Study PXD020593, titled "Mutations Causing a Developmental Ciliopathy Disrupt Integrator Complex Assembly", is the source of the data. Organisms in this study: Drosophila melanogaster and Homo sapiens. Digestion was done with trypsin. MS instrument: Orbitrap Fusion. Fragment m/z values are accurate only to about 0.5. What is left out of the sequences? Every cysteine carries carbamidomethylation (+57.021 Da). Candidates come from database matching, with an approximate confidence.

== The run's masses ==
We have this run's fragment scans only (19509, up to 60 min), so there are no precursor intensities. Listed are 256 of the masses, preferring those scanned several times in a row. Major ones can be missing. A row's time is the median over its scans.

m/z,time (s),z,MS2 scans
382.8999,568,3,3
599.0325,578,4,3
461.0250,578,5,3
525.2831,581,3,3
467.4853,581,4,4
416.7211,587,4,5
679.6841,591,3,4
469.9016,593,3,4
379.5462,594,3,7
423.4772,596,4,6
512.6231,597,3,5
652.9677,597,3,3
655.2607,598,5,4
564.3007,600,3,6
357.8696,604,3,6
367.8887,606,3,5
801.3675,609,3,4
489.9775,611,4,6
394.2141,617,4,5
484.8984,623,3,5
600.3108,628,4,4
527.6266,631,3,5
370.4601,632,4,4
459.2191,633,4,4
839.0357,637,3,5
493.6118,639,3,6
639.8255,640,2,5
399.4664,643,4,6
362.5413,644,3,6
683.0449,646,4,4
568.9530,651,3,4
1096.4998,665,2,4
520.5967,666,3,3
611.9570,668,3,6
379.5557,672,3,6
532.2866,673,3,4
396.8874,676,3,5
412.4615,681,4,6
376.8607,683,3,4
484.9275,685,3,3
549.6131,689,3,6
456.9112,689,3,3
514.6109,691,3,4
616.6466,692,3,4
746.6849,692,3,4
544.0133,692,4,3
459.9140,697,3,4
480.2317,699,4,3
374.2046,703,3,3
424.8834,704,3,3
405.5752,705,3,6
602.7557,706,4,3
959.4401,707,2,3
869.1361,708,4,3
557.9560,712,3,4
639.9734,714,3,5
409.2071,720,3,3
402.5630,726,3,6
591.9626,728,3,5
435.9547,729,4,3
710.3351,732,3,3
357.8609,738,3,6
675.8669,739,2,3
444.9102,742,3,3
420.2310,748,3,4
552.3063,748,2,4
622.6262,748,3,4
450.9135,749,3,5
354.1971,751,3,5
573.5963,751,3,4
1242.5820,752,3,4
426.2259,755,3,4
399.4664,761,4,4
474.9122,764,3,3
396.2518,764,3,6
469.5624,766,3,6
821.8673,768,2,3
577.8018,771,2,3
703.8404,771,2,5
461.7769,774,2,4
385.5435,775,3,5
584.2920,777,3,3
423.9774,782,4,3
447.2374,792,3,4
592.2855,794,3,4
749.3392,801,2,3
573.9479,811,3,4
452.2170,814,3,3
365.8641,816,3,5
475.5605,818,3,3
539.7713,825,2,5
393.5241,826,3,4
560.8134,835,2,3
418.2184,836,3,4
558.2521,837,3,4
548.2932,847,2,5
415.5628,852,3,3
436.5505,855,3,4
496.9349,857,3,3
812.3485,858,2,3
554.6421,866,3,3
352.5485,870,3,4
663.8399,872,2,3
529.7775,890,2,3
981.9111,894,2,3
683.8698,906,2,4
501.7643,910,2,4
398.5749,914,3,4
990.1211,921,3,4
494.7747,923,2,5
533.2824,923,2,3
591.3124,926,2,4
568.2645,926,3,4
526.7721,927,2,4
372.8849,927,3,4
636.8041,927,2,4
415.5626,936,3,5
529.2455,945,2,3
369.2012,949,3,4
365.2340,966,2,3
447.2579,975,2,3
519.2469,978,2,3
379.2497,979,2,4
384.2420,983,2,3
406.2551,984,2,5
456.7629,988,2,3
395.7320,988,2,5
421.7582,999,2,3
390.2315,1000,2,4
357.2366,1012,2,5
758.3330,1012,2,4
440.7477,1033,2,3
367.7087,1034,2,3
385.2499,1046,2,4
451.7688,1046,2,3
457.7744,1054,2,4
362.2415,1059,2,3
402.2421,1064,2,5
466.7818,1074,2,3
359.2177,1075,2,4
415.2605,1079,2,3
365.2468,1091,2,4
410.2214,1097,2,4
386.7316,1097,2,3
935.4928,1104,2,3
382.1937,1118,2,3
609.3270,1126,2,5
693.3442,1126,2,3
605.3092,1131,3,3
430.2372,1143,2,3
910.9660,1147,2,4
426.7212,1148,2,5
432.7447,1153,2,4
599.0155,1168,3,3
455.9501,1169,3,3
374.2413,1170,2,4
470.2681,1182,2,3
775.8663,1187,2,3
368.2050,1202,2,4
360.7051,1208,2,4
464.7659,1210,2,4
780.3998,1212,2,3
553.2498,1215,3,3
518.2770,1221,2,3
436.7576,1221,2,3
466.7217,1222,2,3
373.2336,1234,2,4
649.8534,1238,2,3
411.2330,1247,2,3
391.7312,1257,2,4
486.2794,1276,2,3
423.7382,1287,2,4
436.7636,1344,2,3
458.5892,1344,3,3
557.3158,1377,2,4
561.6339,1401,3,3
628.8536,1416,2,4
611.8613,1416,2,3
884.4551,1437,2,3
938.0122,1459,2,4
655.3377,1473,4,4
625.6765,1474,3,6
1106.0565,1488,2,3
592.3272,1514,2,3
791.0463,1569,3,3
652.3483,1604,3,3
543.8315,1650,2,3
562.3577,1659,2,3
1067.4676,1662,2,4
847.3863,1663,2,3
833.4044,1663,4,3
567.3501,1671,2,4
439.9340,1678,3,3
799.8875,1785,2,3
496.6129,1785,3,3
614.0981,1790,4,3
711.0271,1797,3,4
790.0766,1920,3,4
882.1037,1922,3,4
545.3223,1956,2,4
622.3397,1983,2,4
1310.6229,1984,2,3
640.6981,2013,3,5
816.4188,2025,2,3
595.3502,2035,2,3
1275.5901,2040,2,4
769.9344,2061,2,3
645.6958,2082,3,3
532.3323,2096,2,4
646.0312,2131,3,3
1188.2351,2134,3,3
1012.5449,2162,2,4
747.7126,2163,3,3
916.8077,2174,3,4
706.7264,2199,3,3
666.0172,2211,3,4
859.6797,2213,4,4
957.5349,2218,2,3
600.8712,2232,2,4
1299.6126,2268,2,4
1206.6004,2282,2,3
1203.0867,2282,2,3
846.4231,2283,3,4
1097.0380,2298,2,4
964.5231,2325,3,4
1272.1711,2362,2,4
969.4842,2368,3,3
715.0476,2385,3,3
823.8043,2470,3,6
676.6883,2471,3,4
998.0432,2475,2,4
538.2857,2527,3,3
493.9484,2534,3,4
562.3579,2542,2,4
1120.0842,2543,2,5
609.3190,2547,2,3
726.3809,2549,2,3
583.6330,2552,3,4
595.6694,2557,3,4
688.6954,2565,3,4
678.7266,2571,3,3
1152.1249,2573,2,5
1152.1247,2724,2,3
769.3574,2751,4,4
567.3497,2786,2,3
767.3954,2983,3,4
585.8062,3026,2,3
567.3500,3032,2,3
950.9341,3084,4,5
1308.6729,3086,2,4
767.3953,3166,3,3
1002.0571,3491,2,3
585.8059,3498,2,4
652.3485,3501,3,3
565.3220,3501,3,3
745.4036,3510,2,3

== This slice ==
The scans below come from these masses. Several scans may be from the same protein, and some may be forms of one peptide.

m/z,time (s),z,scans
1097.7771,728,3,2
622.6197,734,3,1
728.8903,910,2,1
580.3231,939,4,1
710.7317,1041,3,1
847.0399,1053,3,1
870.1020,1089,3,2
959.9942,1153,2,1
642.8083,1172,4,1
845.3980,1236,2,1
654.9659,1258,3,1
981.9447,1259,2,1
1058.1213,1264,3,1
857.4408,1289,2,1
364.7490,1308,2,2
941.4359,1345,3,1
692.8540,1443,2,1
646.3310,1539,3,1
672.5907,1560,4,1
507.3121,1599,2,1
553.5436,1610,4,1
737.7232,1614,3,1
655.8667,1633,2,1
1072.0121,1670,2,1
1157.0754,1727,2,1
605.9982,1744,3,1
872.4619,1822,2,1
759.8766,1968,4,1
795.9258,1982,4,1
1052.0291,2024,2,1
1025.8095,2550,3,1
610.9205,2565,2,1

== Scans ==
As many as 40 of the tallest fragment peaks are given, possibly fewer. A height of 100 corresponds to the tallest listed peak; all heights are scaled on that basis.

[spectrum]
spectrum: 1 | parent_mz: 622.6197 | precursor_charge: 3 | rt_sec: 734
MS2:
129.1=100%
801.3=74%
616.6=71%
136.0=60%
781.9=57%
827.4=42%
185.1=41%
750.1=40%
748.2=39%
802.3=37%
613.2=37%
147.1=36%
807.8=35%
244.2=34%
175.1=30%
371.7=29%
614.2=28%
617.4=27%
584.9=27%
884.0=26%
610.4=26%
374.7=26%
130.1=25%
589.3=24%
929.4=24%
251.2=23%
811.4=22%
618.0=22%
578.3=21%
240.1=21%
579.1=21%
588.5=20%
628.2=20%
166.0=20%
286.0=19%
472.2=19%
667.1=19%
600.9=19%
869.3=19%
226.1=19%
Likeliest peptide: not identified

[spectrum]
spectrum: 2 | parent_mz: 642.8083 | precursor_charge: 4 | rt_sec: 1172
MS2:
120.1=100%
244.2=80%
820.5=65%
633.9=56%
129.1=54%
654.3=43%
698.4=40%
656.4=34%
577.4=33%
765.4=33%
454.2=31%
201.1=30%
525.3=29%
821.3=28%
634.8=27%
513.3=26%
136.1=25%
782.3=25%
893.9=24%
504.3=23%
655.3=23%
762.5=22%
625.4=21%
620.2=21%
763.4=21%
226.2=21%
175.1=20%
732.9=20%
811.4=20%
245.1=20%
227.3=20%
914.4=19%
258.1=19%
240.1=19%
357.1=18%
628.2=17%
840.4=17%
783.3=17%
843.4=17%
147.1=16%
Likeliest peptide: KHVAKDEDDDLEEDFQEAPLPK (prob. 0.99)
From: Probable ATP-dependent RNA helicase pitchoune (pit, Q9VD51, Drosophila melanogaster)
Fragment annotation:
120.1 Imm-F
244.2 y(2)
820.5 b(14)++
633.9 b(11)++
129.1 y(1)-H2O
654.3 y(6)
698.4 b(12)++
577.4 b(10)++
765.4 y(7)-NH3 or y(13)++
454.2 y(4)
525.3 y(5)
782.3 y(7)
893.9 b(15)++
655.3 y(6) M+1
226.2 y(2)-H2O
811.4 b(14)-H2O++
357.1 y(3)
147.1 y(1)

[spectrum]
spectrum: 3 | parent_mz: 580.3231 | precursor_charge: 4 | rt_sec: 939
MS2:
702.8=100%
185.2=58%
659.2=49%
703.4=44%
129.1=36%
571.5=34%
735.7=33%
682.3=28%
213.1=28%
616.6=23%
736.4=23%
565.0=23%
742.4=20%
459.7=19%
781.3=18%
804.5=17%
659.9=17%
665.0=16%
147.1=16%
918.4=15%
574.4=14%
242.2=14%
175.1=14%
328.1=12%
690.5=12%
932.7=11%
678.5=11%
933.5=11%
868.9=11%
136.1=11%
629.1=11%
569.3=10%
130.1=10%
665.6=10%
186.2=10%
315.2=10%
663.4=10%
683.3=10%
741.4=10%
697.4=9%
Likeliest peptide: IVIQQEHDVKPLHVIEQHR (prob. 0.99)
From: Probable RNA-binding protein CG14230 (CG14230, Q9VWD4, Drosophila melanogaster)
Fragment annotation:
702.8 y(17)+++
185.2 a(2)
735.7 y(18)+++ or y(12)++
682.3 y(5)
213.1 b(2)
565.0 y(9)++
459.7 y(7)++
781.3 y(6)
804.5 y(13)++
665.0 y(16)+++
918.4 y(7)
175.1 y(1)
678.5 y(11)++
868.9 y(14)++
629.1 y(10)++
569.3 y(4)
683.3 y(5) M+1

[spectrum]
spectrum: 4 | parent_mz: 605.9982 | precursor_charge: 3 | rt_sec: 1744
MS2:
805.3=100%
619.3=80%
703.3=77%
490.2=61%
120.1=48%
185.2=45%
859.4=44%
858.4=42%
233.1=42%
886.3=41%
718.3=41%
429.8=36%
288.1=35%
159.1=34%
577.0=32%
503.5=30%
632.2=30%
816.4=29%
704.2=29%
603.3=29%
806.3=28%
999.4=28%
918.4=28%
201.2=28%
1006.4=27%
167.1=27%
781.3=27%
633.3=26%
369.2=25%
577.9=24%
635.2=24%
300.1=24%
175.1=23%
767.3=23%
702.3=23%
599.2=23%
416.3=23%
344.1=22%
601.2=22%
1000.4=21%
Likeliest peptide: SAIQQALSVISVEGSQAK (prob. 0.90)
From: Probable RNA-binding protein CG14230 (CG14230, Q9VWD4, Drosophila melanogaster)
Fragment annotation:
805.3 y(8)
619.3 y(6)
490.2 y(5)
718.3 y(7)
159.1 b(2)
806.3 y(8) M+1
999.4 y(10)-H2O
918.4 y(9)
781.3 b(8)-H2O
300.1 b(6)++
599.2 b(6)
601.2 y(6)-H2O
1000.4 y(10)-H2O M+1

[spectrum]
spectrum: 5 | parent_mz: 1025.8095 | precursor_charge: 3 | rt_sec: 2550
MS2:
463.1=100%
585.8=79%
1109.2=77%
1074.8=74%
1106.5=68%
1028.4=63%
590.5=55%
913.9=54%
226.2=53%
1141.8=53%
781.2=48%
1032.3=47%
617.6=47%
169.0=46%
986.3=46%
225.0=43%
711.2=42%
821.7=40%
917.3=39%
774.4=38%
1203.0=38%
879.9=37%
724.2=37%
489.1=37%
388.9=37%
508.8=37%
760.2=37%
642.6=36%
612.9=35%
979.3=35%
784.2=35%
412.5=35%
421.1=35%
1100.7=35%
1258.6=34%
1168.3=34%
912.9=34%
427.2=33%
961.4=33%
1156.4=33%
Likeliest peptide: not identified

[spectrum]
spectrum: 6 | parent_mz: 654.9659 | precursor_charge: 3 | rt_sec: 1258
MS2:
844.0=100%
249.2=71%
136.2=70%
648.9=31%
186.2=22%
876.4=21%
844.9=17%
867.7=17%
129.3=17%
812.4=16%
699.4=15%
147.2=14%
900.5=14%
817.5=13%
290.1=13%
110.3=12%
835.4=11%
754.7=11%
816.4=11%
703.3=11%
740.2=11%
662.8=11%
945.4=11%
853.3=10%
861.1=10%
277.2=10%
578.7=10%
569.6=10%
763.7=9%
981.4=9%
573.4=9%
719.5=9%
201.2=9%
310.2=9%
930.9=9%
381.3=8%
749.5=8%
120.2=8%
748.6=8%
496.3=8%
Likeliest peptide: YICEMEGVKIEDDAYK (prob. 0.99)
From: Replication factor C subunit 2 (Rfc37, Q9VX15, Drosophila melanogaster)
Fragment annotation:
844.0 y(14)++
249.2 a(2)
136.2 Imm-Y
648.9 precursor-H2O+++
699.4 y(12)++
147.2 y(1)
740.2 y(6)
853.3 y(7)
277.2 b(2)
569.6 y(10)++
763.7 y(13)++
981.4 y(8)
310.2 y(2)
381.3 y(3)
496.3 y(4)

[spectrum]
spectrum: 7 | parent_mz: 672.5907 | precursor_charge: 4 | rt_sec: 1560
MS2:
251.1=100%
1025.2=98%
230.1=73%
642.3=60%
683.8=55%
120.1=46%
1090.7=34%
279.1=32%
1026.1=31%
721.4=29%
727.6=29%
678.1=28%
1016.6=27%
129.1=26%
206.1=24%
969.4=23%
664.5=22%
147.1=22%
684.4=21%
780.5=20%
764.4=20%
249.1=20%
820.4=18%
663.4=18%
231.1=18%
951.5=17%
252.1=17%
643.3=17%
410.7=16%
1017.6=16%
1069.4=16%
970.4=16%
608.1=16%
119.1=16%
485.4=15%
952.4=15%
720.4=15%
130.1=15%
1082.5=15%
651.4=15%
Likeliest peptide: MFTQMPSNTHAIVFLNNVSHSALK (prob. 0.90)
From: Modifier of mdg4 (mod(mdg4), Q86B87, Drosophila melanogaster)
Fragment annotation:
251.1 a(2)
1025.2 y(19)++
642.3 y(6)
683.8 y(19)+++
120.1 Imm-F
1090.7 y(20)++
279.1 b(2)
727.6 y(20)+++
129.1 y(1)-H2O
969.4 y(9)
147.1 y(1)
951.5 y(9)-H2O
643.3 y(6) M+1
970.4 y(9) M+1
485.4 y(9)++
1082.5 y(10)
651.4 y(18)+++

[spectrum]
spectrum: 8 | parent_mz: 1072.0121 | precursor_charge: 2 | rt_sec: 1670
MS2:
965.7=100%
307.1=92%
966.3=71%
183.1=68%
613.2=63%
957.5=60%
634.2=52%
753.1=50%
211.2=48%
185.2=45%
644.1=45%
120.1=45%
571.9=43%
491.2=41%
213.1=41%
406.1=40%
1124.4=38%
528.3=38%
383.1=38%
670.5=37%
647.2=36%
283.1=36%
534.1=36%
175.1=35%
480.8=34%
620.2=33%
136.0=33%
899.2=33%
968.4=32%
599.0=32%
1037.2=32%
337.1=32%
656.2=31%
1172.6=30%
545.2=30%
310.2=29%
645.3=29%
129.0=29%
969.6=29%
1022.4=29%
Likeliest peptide: unknown

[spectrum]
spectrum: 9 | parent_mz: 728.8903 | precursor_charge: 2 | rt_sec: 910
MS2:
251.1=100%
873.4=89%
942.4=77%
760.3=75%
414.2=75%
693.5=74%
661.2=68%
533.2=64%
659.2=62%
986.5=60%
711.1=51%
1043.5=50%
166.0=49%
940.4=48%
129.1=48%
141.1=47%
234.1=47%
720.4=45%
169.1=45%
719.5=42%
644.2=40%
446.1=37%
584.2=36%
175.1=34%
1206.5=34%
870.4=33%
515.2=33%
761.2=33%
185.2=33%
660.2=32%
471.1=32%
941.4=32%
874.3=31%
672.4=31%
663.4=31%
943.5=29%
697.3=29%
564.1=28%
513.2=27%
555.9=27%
Likeliest peptide: APSSQLLVQSGQNK (prob. 0.99)
From: Probable RNA-binding protein CG14230 (CG14230, Q9VWD4, Drosophila melanogaster)
Fragment annotation:
873.4 y(8)
760.3 y(7)
693.5 y(13)++
661.2 y(6)
533.2 y(5)
986.5 y(9)
129.1 y(1)-H2O
141.1 a(2)
169.1 b(2)
446.1 y(4)
584.2 b(6)
761.2 y(7) M+1
471.1 b(5)
874.3 y(8) M+1
697.3 b(7)

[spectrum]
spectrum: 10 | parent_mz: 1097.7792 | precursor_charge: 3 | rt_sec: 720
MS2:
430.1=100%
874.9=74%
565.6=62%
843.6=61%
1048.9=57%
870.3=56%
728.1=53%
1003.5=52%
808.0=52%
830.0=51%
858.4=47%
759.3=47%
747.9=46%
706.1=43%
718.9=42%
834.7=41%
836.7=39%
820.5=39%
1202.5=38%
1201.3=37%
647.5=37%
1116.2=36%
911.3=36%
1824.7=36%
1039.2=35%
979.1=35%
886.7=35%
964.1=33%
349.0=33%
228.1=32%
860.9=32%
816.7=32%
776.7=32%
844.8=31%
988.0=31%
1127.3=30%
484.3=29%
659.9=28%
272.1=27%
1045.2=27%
Likeliest peptide: unknown

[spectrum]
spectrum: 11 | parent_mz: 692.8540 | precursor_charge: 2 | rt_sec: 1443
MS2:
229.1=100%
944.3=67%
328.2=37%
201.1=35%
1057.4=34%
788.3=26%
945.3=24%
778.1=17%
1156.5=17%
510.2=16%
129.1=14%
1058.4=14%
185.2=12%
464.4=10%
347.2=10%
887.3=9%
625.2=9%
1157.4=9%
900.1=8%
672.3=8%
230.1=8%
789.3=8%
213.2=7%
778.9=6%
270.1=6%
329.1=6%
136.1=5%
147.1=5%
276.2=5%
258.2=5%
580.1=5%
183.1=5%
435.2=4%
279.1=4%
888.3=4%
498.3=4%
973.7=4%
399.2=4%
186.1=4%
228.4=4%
Likeliest peptide: VEVLGVYDYAEK (prob. 0.99)
From: Relative of woc, isoform C (row, A0A0B4KER0, Drosophila melanogaster)
Fragment annotation:
229.1 b(2)
944.3 y(8)
328.2 b(3)
201.1 a(2)
1057.4 y(9)
788.3 y(6)
945.3 y(8) M+1
1156.5 y(10)
510.2 y(4)
129.1 y(1)-H2O
1058.4 y(9) M+1
347.2 y(3)
887.3 y(7)
625.2 y(5)
1157.4 y(10) M+1
789.3 y(6) M+1
136.1 Imm-Y
147.1 y(1)
276.2 y(2)
258.2 y(2)-H2O
435.2 y(7)-H2O++
888.3 y(7) M+1
498.3 b(5)

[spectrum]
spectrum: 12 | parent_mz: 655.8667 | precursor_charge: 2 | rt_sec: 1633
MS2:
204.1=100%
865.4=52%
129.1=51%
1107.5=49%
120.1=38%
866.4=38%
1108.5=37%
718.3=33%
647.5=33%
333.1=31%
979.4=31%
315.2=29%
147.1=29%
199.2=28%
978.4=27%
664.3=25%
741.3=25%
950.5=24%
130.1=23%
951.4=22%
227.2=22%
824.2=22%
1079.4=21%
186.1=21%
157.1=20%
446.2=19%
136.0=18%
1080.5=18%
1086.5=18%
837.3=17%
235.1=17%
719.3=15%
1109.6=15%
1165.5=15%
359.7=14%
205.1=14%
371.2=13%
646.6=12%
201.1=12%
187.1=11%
Likeliest peptide: RPVFFAFLEGK (prob. 0.99)
From: Relative of woc, isoform C (row, A0A0B4KER0, Drosophila melanogaster)
Fragment annotation:
204.1 y(2)
865.4 b(7)
129.1 a(1)
1107.5 b(9)
120.1 Imm-F
1108.5 b(9) M+1
718.3 b(6)
333.1 y(3)
315.2 y(3)-H2O or b(5)-H2O++
147.1 y(1)
978.4 b(8)
664.3 y(6)
950.5 a(8)
186.1 y(2)-H2O
446.2 y(4)
719.3 b(6) M+1
359.7 b(6)++
646.6 precursor-H2O++

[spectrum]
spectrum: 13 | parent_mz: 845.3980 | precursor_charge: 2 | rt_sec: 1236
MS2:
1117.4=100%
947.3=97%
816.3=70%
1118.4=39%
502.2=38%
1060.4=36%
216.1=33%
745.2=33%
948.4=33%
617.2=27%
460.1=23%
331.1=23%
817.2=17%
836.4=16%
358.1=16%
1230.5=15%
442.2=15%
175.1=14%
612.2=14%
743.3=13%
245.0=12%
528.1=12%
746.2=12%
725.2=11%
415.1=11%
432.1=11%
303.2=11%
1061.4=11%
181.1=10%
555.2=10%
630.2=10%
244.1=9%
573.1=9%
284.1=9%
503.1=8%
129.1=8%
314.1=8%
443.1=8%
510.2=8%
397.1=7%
Likeliest peptide: SQDELGLMAQDAQQR (prob. 0.99)
From: Longitudinals lacking protein, isoforms A/B/D/L (lola, Q7KQZ4, Drosophila melanogaster)
Fragment annotation:
1117.4 y(10)
947.3 y(8)
816.3 y(7)
1118.4 y(10) M+1
502.2 y(4)
1060.4 y(9)
216.1 b(2)
745.2 y(6)
948.4 y(8) M+1
617.2 y(5)
460.1 b(4)
331.1 b(3)
817.2 y(7) M+1
836.4 precursor-H2O++
1230.5 y(11)
442.2 b(4)-H2O
175.1 y(1)
612.2 b(6)-H2O
743.3 b(7)
746.2 y(6) M+1
432.1 a(4)
303.2 y(2)
1061.4 y(9) M+1
555.2 b(5)-H2O
630.2 b(6)
573.1 b(5)
503.1 y(4) M+1
314.1 b(3)-NH3

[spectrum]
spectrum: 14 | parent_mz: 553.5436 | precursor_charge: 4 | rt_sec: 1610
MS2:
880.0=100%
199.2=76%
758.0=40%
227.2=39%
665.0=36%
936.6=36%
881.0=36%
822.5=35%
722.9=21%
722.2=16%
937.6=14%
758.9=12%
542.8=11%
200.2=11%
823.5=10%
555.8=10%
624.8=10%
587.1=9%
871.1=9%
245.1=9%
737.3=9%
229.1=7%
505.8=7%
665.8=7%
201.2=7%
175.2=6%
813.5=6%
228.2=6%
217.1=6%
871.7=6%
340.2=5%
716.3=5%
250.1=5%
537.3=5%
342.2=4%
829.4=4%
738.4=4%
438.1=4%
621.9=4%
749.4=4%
Likeliest peptide: IIILDEADSMTHAAQSALRR (prob. 0.99)
From: Replication factor C subunit 2 (Rfc37, Q9VX15, Drosophila melanogaster)
Fragment annotation:
880.0 y(16)++
199.2 a(2)
758.0 y(14)++
227.2 b(2)
665.0 y(12)++
936.6 y(17)++
822.5 y(15)++
722.2 y(13)++
555.8 y(10)++
624.8 y(17)+++
587.1 y(16)+++
871.1 y(16)-H2O++
175.2 y(1)
813.5 y(15)-H2O++
340.2 b(3)

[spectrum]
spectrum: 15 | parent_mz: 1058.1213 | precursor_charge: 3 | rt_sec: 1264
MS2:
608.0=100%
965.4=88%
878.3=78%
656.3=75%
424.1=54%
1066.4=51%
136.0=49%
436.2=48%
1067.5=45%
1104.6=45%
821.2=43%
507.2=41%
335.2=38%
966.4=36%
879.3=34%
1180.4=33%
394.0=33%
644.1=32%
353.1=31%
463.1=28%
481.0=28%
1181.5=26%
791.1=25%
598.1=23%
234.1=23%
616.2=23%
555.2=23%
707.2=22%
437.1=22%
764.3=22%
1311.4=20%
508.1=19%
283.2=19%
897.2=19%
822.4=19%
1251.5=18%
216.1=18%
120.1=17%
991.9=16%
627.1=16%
Likeliest peptide: YDDSYFTENEDAGNQTAANTSGGGVTATTSK (prob. 0.99)
From: Modifier of mdg4 (mod(mdg4), Q86B87, Drosophila melanogaster)
Fragment annotation:
608.0 y(6)
965.4 y(11)
878.3 y(10)
1066.4 y(12)
136.0 Imm-Y
436.2 y(4)
1104.6 b(20)++
821.2 y(9)
507.2 y(5)
335.2 y(3)
966.4 y(11) M+1
879.3 y(10) M+1
1180.4 y(13)
394.0 b(3)
644.1 b(5)
463.1 b(4)-H2O
481.0 b(4)
1181.5 y(13) M+1
791.1 b(6)
234.1 y(2)
616.2 a(5)
707.2 y(7)
764.3 y(8)
897.2 y(20)++
822.4 y(9) M+1
1251.5 y(14)
216.1 y(2)-H2O
120.1 Imm-F
627.1 b(5)-NH3

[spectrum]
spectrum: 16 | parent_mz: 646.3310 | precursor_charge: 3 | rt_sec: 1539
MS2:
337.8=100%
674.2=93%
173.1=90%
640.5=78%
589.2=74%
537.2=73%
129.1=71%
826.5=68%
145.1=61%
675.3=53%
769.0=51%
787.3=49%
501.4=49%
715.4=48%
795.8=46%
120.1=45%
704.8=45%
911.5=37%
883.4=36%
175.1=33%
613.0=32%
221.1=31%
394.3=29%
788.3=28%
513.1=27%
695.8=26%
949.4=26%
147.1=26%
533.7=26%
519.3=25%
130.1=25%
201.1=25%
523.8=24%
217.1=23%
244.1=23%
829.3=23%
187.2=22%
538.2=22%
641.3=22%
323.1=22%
Likeliest peptide: TALDKEYDTLLHNFTR (prob. 0.99)
From: Serine/threonine-protein kinase Tao (Tao, Q0KHQ5, Drosophila melanogaster)
Fragment annotation:
337.8 y(5)++
674.2 y(5)
173.1 b(2)
589.2 y(14)+++
537.2 y(4)
826.5 y(13)++
145.1 a(2)
675.3 y(5) M+1
769.0 y(12)++
787.3 y(6)
501.4 y(8)++
120.1 Imm-F
704.8 y(11)++
883.4 y(14)++ or y(7)-NH3
175.1 y(1)
394.3 y(6)++
788.3 y(6) M+1
513.1 y(12)+++
695.8 y(11)-H2O++
519.3 b(9)++ or y(4)-H2O
201.1 b(4)++
538.2 y(4) M+1

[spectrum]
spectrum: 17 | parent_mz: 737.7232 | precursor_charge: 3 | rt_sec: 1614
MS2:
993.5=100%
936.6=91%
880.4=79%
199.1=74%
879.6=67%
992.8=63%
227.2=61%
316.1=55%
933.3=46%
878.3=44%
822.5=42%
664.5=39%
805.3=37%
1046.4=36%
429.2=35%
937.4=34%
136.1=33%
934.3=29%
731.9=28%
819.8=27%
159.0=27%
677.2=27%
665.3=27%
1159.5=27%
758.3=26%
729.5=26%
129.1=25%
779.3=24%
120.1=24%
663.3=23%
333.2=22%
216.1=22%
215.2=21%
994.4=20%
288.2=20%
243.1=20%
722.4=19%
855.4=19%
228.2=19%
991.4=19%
The same neutral mass as scan 14, in a different charge state and at about the same time. Shared peaks include scan 14's b(2), y(13)++, y(14)++, y(15)++, y(16)++ and y(17)++.
Likeliest peptide: IIILDEADSMTHAAQSALRR (prob. 0.90)
From: Replication factor C subunit 2 (Rfc37, Q9VX15, Drosophila melanogaster)
Fragment annotation:
993.5 y(18)++
936.6 y(17)++
880.4 y(16)++
199.1 a(2)
227.2 b(2)
822.5 y(15)++
805.3 b(15)++
731.9 precursor-H2O+++
758.3 y(14)++
722.4 y(13)++
855.4 y(8)-NH3 or a(8)
991.4 y(9)-H2O

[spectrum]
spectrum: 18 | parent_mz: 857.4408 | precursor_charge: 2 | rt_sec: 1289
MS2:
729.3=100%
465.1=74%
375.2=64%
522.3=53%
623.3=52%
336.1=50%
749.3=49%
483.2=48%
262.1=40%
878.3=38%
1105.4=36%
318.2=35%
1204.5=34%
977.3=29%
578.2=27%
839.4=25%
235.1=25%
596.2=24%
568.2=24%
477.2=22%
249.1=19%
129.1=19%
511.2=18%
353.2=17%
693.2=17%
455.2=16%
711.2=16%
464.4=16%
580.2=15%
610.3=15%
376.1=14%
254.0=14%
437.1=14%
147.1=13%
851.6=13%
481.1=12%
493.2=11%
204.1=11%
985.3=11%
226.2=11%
Likeliest peptide: no peptide assigned

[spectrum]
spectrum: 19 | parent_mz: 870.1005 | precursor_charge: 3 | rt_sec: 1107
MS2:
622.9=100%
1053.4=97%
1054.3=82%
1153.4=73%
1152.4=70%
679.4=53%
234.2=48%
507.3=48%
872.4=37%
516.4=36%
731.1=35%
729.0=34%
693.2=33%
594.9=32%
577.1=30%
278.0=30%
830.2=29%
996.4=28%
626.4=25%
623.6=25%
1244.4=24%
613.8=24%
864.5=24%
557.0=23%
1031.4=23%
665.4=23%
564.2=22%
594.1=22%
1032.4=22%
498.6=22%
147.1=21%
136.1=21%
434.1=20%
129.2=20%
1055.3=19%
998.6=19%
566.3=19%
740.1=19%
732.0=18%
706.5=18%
Likeliest peptide: NYRPAEVNSVGGLVVGSTDESKDSK (prob. 0.99)
From: Relative of woc, isoform C (row, A0A0B4KER0, Drosophila melanogaster)
Fragment annotation:
622.9 b(12)++
1053.4 y(10)
1054.3 y(10) M+1
1152.4 y(11)
679.4 b(13)++
234.2 y(2)
516.4 b(9)++
731.1 b(6)
729.0 b(14)++
693.2 y(6)
278.0 b(2)
830.2 b(7)
996.4 y(9)
626.4 y(12)++
1244.4 b(12)
613.8 b(12)-H2O++
1031.4 b(9)
564.2 y(5)
594.1 b(11)++
498.6 y(9)++
147.1 y(1)
136.1 Imm-Y
434.1 b(3)
740.1 y(15)++
732.0 b(6) M+1

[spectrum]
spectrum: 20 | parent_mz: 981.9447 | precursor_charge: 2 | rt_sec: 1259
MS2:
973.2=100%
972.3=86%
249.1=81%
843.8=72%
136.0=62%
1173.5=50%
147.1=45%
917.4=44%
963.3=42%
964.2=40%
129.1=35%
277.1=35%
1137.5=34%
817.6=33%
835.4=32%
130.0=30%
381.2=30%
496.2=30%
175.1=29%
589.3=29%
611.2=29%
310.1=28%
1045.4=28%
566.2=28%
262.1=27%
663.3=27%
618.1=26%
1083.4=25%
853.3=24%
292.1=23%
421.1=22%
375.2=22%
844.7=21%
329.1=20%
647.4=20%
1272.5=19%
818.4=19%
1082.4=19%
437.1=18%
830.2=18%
Same neutral mass as scan 6, at another charge and at about the same time. Shared peaks include that scan's b(2), y(1), y(2), y(3), y(4), y(7) and y(14)++.
Likeliest peptide: YICEMEGVKIEDDAYK (prob. 0.99)
From: Replication factor C subunit 2 (Rfc37, Q9VX15, Drosophila melanogaster)
Fragment annotation:
973.2 precursor-H2O++
249.1 a(2)
843.8 y(14)++
147.1 y(1)
129.1 y(1)-H2O
277.1 b(2)
1137.5 y(10)
381.2 y(3)
496.2 y(4)
611.2 y(5)
310.1 y(2)
566.2 b(4)
853.3 y(7)
292.1 y(2)-H2O
1082.4 a(9)
437.1 b(3)

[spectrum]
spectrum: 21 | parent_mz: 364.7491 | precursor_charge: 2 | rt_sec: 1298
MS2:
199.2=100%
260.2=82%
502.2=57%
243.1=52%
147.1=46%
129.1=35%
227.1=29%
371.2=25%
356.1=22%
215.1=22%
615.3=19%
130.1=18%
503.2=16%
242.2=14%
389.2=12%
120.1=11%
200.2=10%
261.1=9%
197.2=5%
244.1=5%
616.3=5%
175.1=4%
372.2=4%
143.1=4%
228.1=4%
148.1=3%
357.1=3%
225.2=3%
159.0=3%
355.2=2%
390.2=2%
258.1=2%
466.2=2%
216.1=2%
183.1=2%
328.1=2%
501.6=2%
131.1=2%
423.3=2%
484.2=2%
Likeliest peptide: no confident match

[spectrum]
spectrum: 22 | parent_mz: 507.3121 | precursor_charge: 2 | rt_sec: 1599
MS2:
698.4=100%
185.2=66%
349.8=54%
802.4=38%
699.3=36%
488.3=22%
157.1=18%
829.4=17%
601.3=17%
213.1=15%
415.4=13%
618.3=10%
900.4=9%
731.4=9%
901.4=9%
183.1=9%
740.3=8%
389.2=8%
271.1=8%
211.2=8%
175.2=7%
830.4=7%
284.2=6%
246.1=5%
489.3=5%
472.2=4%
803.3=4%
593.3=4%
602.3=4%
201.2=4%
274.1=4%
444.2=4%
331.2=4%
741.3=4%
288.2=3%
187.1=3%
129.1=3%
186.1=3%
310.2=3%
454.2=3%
Likeliest peptide: LAMPLVTLR (prob. 0.99)
From: Longitudinals lacking protein, isoforms A/B/D/L (lola, Q7KQZ4, Drosophila melanogaster)
Fragment annotation:
698.4 y(6)
185.2 b(2)
349.8 y(6)++
699.3 y(6) M+1
488.3 y(4)
157.1 a(2) or y(1)-H2O
829.4 y(7)
601.3 y(5)
415.4 y(7)++
900.4 y(8)
389.2 y(3)
271.1 y(2)-NH3
175.2 y(1)
830.4 y(7) M+1
489.3 y(4) M+1
602.3 y(5) M+1

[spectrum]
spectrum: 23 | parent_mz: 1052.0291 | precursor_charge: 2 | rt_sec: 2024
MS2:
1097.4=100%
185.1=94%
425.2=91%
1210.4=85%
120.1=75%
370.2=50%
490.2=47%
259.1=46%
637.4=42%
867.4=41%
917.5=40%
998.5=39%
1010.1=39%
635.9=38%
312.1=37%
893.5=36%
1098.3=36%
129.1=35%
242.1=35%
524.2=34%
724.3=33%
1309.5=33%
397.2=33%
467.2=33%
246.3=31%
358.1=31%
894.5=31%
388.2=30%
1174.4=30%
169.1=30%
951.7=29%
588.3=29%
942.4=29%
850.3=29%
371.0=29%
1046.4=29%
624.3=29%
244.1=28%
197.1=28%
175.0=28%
Likeliest peptide: IAGQPVDLVLSCVDNFEAR (prob. 0.99)
From: Ubiquitin-like modifier-activating enzyme 5 (Uba5, Q9VYY3, Drosophila melanogaster)
Fragment annotation:
1097.4 y(9)
185.1 b(2)
1210.4 y(10)
120.1 Imm-F
370.2 b(4)
867.4 y(15)++
893.5 b(9)
1098.3 y(9) M+1
242.1 b(3)
1309.5 y(11)
467.2 b(5)
246.3 y(2)
850.3 y(7)
175.0 y(1)

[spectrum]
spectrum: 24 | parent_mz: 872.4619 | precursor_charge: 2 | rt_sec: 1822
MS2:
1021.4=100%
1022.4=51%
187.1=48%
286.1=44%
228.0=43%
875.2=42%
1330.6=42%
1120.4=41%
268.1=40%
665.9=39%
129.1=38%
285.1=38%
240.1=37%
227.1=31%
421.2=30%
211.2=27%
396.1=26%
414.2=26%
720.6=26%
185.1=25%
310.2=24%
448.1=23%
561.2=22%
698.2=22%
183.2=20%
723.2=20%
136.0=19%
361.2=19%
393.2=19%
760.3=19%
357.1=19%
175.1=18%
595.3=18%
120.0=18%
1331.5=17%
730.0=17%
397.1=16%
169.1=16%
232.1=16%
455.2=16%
Likeliest peptide: EGVQPLVFPTDLSVDK (prob. 0.99)
From: Longitudinals lacking protein, isoforms A/B/D/L (lola, Q7KQZ4, Drosophila melanogaster)
Fragment annotation:
1021.4 y(9)
1022.4 y(9) M+1
187.1 b(2)
286.1 b(3)
1330.6 y(12)
1120.4 y(10)
268.1 b(3)-H2O
665.9 y(12)++
129.1 y(1)-H2O
396.1 b(4)-H2O
414.2 b(4)
448.1 y(4)
561.2 y(5)
723.2 b(7)
361.2 y(3)
760.3 y(7)-NH3
120.0 Imm-F
1331.5 y(12) M+1
730.0 y(13)++
169.1 b(2)-H2O

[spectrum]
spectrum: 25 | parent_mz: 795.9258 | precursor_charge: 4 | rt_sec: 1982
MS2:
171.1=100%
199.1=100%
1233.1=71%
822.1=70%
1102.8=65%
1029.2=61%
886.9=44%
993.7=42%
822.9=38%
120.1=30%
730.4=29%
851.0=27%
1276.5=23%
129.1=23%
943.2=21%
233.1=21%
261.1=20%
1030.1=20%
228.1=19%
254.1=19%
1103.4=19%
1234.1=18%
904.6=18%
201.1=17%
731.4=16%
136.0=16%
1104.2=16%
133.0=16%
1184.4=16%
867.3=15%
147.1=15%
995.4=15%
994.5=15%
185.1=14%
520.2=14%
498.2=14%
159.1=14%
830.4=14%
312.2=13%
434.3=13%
Likeliest peptide: VVLSACSPYFATLLQEQYDKHPIFILK (prob. 0.99)
From: Longitudinals lacking protein, isoforms A/B/D/L (lola, Q7KQZ4, Drosophila melanogaster)
Fragment annotation:
171.1 a(2)
199.1 b(2)
1233.1 y(20)++
822.1 y(20)+++
1102.8 y(18)++
1029.2 y(17)++
886.9 y(14)++
993.7 y(16)++
120.1 Imm-F
730.4 y(6)
1276.5 y(21)++
129.1 y(1)-H2O
943.2 y(15)++
904.6 y(22)+++
731.4 y(6) M+1
136.0 Imm-Y
1184.4 y(19)++
147.1 y(1)
995.4 y(8)
520.2 y(4)
830.4 y(13)++
312.2 b(3)
434.3 y(7)++

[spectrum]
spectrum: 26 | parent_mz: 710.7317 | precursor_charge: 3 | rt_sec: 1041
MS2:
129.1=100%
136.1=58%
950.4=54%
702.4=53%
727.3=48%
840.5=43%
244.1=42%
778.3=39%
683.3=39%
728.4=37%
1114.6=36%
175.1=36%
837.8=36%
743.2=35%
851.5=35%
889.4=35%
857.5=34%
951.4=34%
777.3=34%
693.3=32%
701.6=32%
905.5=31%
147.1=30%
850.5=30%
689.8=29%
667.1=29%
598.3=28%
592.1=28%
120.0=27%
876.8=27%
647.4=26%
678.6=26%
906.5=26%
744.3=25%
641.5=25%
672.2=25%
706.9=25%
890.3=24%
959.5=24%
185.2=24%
Likeliest peptide: unassigned

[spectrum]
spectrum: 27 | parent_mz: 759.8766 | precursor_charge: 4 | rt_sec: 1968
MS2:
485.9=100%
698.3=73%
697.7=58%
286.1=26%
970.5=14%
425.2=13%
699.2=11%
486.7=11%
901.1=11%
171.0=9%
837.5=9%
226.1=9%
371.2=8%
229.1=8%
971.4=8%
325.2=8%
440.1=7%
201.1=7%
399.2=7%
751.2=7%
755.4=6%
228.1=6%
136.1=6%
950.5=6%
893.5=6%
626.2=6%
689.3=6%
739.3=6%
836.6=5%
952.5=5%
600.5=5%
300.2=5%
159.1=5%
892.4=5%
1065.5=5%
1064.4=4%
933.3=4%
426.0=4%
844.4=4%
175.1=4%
Likeliest peptide: GLDIPQVDWIVQYDPPDDPREYIHR (prob. 0.99)
From: Probable ATP-dependent RNA helicase pitchoune (pit, Q9VD51, Drosophila melanogaster)
Fragment annotation:
485.9 y(7)++
698.3 y(11)++
286.1 b(3)
970.5 y(7)
425.2 y(3)
901.1 y(14)++
171.0 b(2)
371.2 a(4)
971.4 y(7) M+1
399.2 b(4)
136.1 Imm-Y
950.5 y(15)++
952.5 y(7)-H2O
159.1 Imm-W
426.0 y(3) M+1
175.1 y(1)

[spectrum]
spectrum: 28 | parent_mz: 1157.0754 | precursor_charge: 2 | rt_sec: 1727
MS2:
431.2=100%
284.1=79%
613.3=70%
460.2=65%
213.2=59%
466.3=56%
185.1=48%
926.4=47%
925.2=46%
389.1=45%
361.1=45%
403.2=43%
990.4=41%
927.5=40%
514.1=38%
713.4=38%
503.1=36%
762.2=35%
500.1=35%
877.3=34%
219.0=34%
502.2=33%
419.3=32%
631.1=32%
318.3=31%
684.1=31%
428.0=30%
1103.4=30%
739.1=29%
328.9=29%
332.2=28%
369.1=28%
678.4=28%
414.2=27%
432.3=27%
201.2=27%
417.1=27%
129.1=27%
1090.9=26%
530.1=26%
Likeliest peptide: VIAFVTVQTDDAQYCVNELK (prob. 0.90)
From: Probable RNA-binding protein CG14230 (CG14230, Q9VWD4, Drosophila melanogaster)
Fragment annotation:
431.2 b(4)
284.1 b(3)
613.3 b(6)-H2O
185.1 a(2)
925.2 y(7)
389.1 y(3)
503.1 y(4)
762.2 y(6)
502.2 a(5)
631.1 b(6)
432.3 b(4) M+1
129.1 y(1)-H2O
530.1 b(5)

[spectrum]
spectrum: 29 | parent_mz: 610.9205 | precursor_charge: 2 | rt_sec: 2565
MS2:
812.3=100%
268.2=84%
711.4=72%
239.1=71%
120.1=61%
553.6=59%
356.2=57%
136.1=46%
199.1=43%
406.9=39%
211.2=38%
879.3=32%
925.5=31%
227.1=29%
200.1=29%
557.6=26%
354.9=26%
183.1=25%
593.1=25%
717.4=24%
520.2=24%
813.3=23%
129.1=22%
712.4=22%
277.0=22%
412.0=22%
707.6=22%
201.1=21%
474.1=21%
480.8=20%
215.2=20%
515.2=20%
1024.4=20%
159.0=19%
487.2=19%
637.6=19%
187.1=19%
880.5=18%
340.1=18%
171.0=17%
Likeliest peptide: ILGPILALVALK (prob. 0.60)
From: RE26656p (Osi7, Q5U185, Drosophila melanogaster), if the peptide is right
Fragment annotation:
199.1 a(2)
227.1 b(2)
129.1 y(1)-H2O

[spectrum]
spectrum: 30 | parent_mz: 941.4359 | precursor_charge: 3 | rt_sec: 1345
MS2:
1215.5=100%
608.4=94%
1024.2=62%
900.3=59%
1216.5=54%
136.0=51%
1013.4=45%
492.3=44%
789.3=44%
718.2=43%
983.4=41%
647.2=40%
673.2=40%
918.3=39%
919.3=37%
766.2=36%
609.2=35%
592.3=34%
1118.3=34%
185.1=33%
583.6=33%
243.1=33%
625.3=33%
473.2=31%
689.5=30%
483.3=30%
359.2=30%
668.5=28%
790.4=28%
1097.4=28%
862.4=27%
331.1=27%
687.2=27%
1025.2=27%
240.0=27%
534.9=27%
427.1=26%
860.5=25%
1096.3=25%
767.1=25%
Likeliest peptide: MAQHLANCGLSTCYPSLEAASENAVK (prob. 0.90)
From: Relative of woc, isoform C (row, A0A0B4KER0, Drosophila melanogaster)
Fragment annotation:
1215.5 y(12)
608.4 y(12)++
1216.5 y(12) M+1
136.0 Imm-Y
492.3 b(9)++
789.3 y(8)
718.2 y(7)
983.4 b(9)
647.2 y(6)
918.3 y(9)
766.2 b(7)
592.3 b(11)++
1118.3 y(11)
689.5 y(13)++
483.3 b(9)-H2O++
790.4 y(8) M+1
331.1 b(3)
1096.3 b(10)

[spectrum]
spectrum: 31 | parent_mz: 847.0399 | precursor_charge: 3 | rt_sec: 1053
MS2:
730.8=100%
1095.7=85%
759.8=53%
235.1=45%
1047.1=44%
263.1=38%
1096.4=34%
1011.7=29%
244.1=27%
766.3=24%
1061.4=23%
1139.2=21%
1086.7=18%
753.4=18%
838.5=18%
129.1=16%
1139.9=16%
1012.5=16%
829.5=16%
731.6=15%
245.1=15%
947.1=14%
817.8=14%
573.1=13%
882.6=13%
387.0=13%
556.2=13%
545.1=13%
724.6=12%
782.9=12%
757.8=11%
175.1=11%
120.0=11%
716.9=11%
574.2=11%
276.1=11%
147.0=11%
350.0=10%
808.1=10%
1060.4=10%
Likeliest peptide: DFSPAEEEQVRKENEWCEEK (prob. 0.99)
From: GEO01111p1 (SkpA, O77430, Drosophila melanogaster)
Fragment annotation:
730.8 y(17)+++
1095.7 y(17)++
759.8 y(18)+++
235.1 a(2)
1047.1 y(16)++
263.1 b(2)
1011.7 y(15)++
1139.2 y(18)++
1086.7 y(17)-H2O++
129.1 y(1)-H2O
947.1 y(14)++
817.8 y(12)++
882.6 y(13)++
120.0 Imm-F
276.1 y(2)
147.0 y(1)
350.0 b(3)

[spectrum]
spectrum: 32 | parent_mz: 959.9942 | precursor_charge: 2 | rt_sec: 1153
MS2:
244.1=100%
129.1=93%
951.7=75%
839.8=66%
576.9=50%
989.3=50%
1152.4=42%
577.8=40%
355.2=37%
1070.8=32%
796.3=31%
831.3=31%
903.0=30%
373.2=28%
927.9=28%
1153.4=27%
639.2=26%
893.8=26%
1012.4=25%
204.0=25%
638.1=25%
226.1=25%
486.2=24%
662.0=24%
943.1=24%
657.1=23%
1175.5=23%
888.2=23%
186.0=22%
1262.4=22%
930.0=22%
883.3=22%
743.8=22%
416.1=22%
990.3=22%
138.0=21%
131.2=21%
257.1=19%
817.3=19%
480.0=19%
Likeliest peptide: IKDNSVSSVGSEMVIEPK (prob. 0.99)
From: Longitudinals lacking protein, isoforms A/B/D/L (lola, Q7KQZ4, Drosophila melanogaster)
Fragment annotation:
244.1 y(2)
129.1 y(1)-H2O
839.8 y(16)++
989.3 y(9)
831.3 b(8)
373.2 y(3)
639.2 b(6)-H2O
226.1 y(2)-H2O
486.2 y(4)
657.1 b(6)
1175.5 y(11)
1262.4 y(12)
990.3 y(9) M+1

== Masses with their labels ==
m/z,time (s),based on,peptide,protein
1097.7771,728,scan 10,unknown,-
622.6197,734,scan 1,unknown,-
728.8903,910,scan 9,APSSQLLVQSGQNK,CG14230
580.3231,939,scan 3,IVIQQEHDVKPLHVIEQHR,CG14230
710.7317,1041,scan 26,unknown,-
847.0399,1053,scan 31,DFSPAEEEQVRKENEWCEEK,SkpA
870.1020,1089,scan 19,NYRPAEVNSVGGLVVGSTDESKDSK,row
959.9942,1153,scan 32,IKDNSVSSVGSEMVIEPK,lola
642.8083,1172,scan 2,KHVAKDEDDDLEEDFQEAPLPK,pit
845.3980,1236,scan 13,SQDELGLMAQDAQQR,lola
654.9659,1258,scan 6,YICEMEGVKIEDDAYK,Rfc37
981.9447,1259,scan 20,YICEMEGVKIEDDAYK,Rfc37
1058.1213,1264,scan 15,YDDSYFTENEDAGNQTAANTSGGGVTATTSK,mod(mdg4)
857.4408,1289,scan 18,unknown,-
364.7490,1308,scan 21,unknown,-
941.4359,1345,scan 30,MAQHLANCGLSTCYPSLEAASENAVK,row
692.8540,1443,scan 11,VEVLGVYDYAEK,row
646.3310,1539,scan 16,TALDKEYDTLLHNFTR,Tao
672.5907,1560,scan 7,MFTQMPSNTHAIVFLNNVSHSALK,mod(mdg4)
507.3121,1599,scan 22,LAMPLVTLR,lola
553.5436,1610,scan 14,IIILDEADSMTHAAQSALRR,Rfc37
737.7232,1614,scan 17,IIILDEADSMTHAAQSALRR,Rfc37
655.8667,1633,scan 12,RPVFFAFLEGK,row
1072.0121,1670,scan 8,unknown,-
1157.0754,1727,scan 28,VIAFVTVQTDDAQYCVNELK,CG14230
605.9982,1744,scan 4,SAIQQALSVISVEGSQAK,CG14230
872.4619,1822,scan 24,EGVQPLVFPTDLSVDK,lola
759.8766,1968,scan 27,GLDIPQVDWIVQYDPPDDPREYIHR,pit
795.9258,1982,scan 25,VVLSACSPYFATLLQEQYDKHPIFILK,lola
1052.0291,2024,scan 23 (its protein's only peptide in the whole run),IAGQPVDLVLSCVDNFEAR,Uba5 (rests on one peptide)
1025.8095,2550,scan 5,unknown,-
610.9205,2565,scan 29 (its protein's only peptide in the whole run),ILGPILALVALK (uncertain),"Osi7, if the peptide is right (rests on one peptide)"

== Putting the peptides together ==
- Scans 2 and 27: 2 peptides of Probable ATP-dependent RNA helicase pitchoune (pit, Q9VD51, Drosophila melanogaster). These scans cover residues 54-75 and 496-520 of its 680 residues.
- Scans 3, 4, 9 and 28: 4 peptides of Probable RNA-binding protein CG14230 (CG14230, Q9VWD4, Drosophila melanogaster). These scans cover residues 46-65, 109-122, 157-175 and 209-226 of its 580 residues.
- Scans 6, 14, 17 and 20: 2 peptides of Replication factor C subunit 2 (Rfc37, Q9VX15, Drosophila melanogaster). These scans cover residues 137-156 and 204-219 of its 353 residues.
- Scans 7 and 15: 2 peptides of Modifier of mdg4 (mod(mdg4), Q86B87, Drosophila melanogaster). These scans cover residues 60-83 and 344-374 of its 610 residues.
- Scans 11, 12, 19 and 30: 4 peptides of Relative of woc, isoform C (row, A0A0B4KER0, Drosophila melanogaster). These scans cover residues 191-215, 416-427, 972-982 and 1054-1079 of its 1301 residues.
- Scans 13, 22, 24, 25 and 32: 5 peptides of Longitudinals lacking protein, isoforms A/B/D/L (lola, Q7KQZ4, Drosophila melanogaster). These scans cover residues 48-74, 368-385, 437-451 and 473-497 of its 787 residues.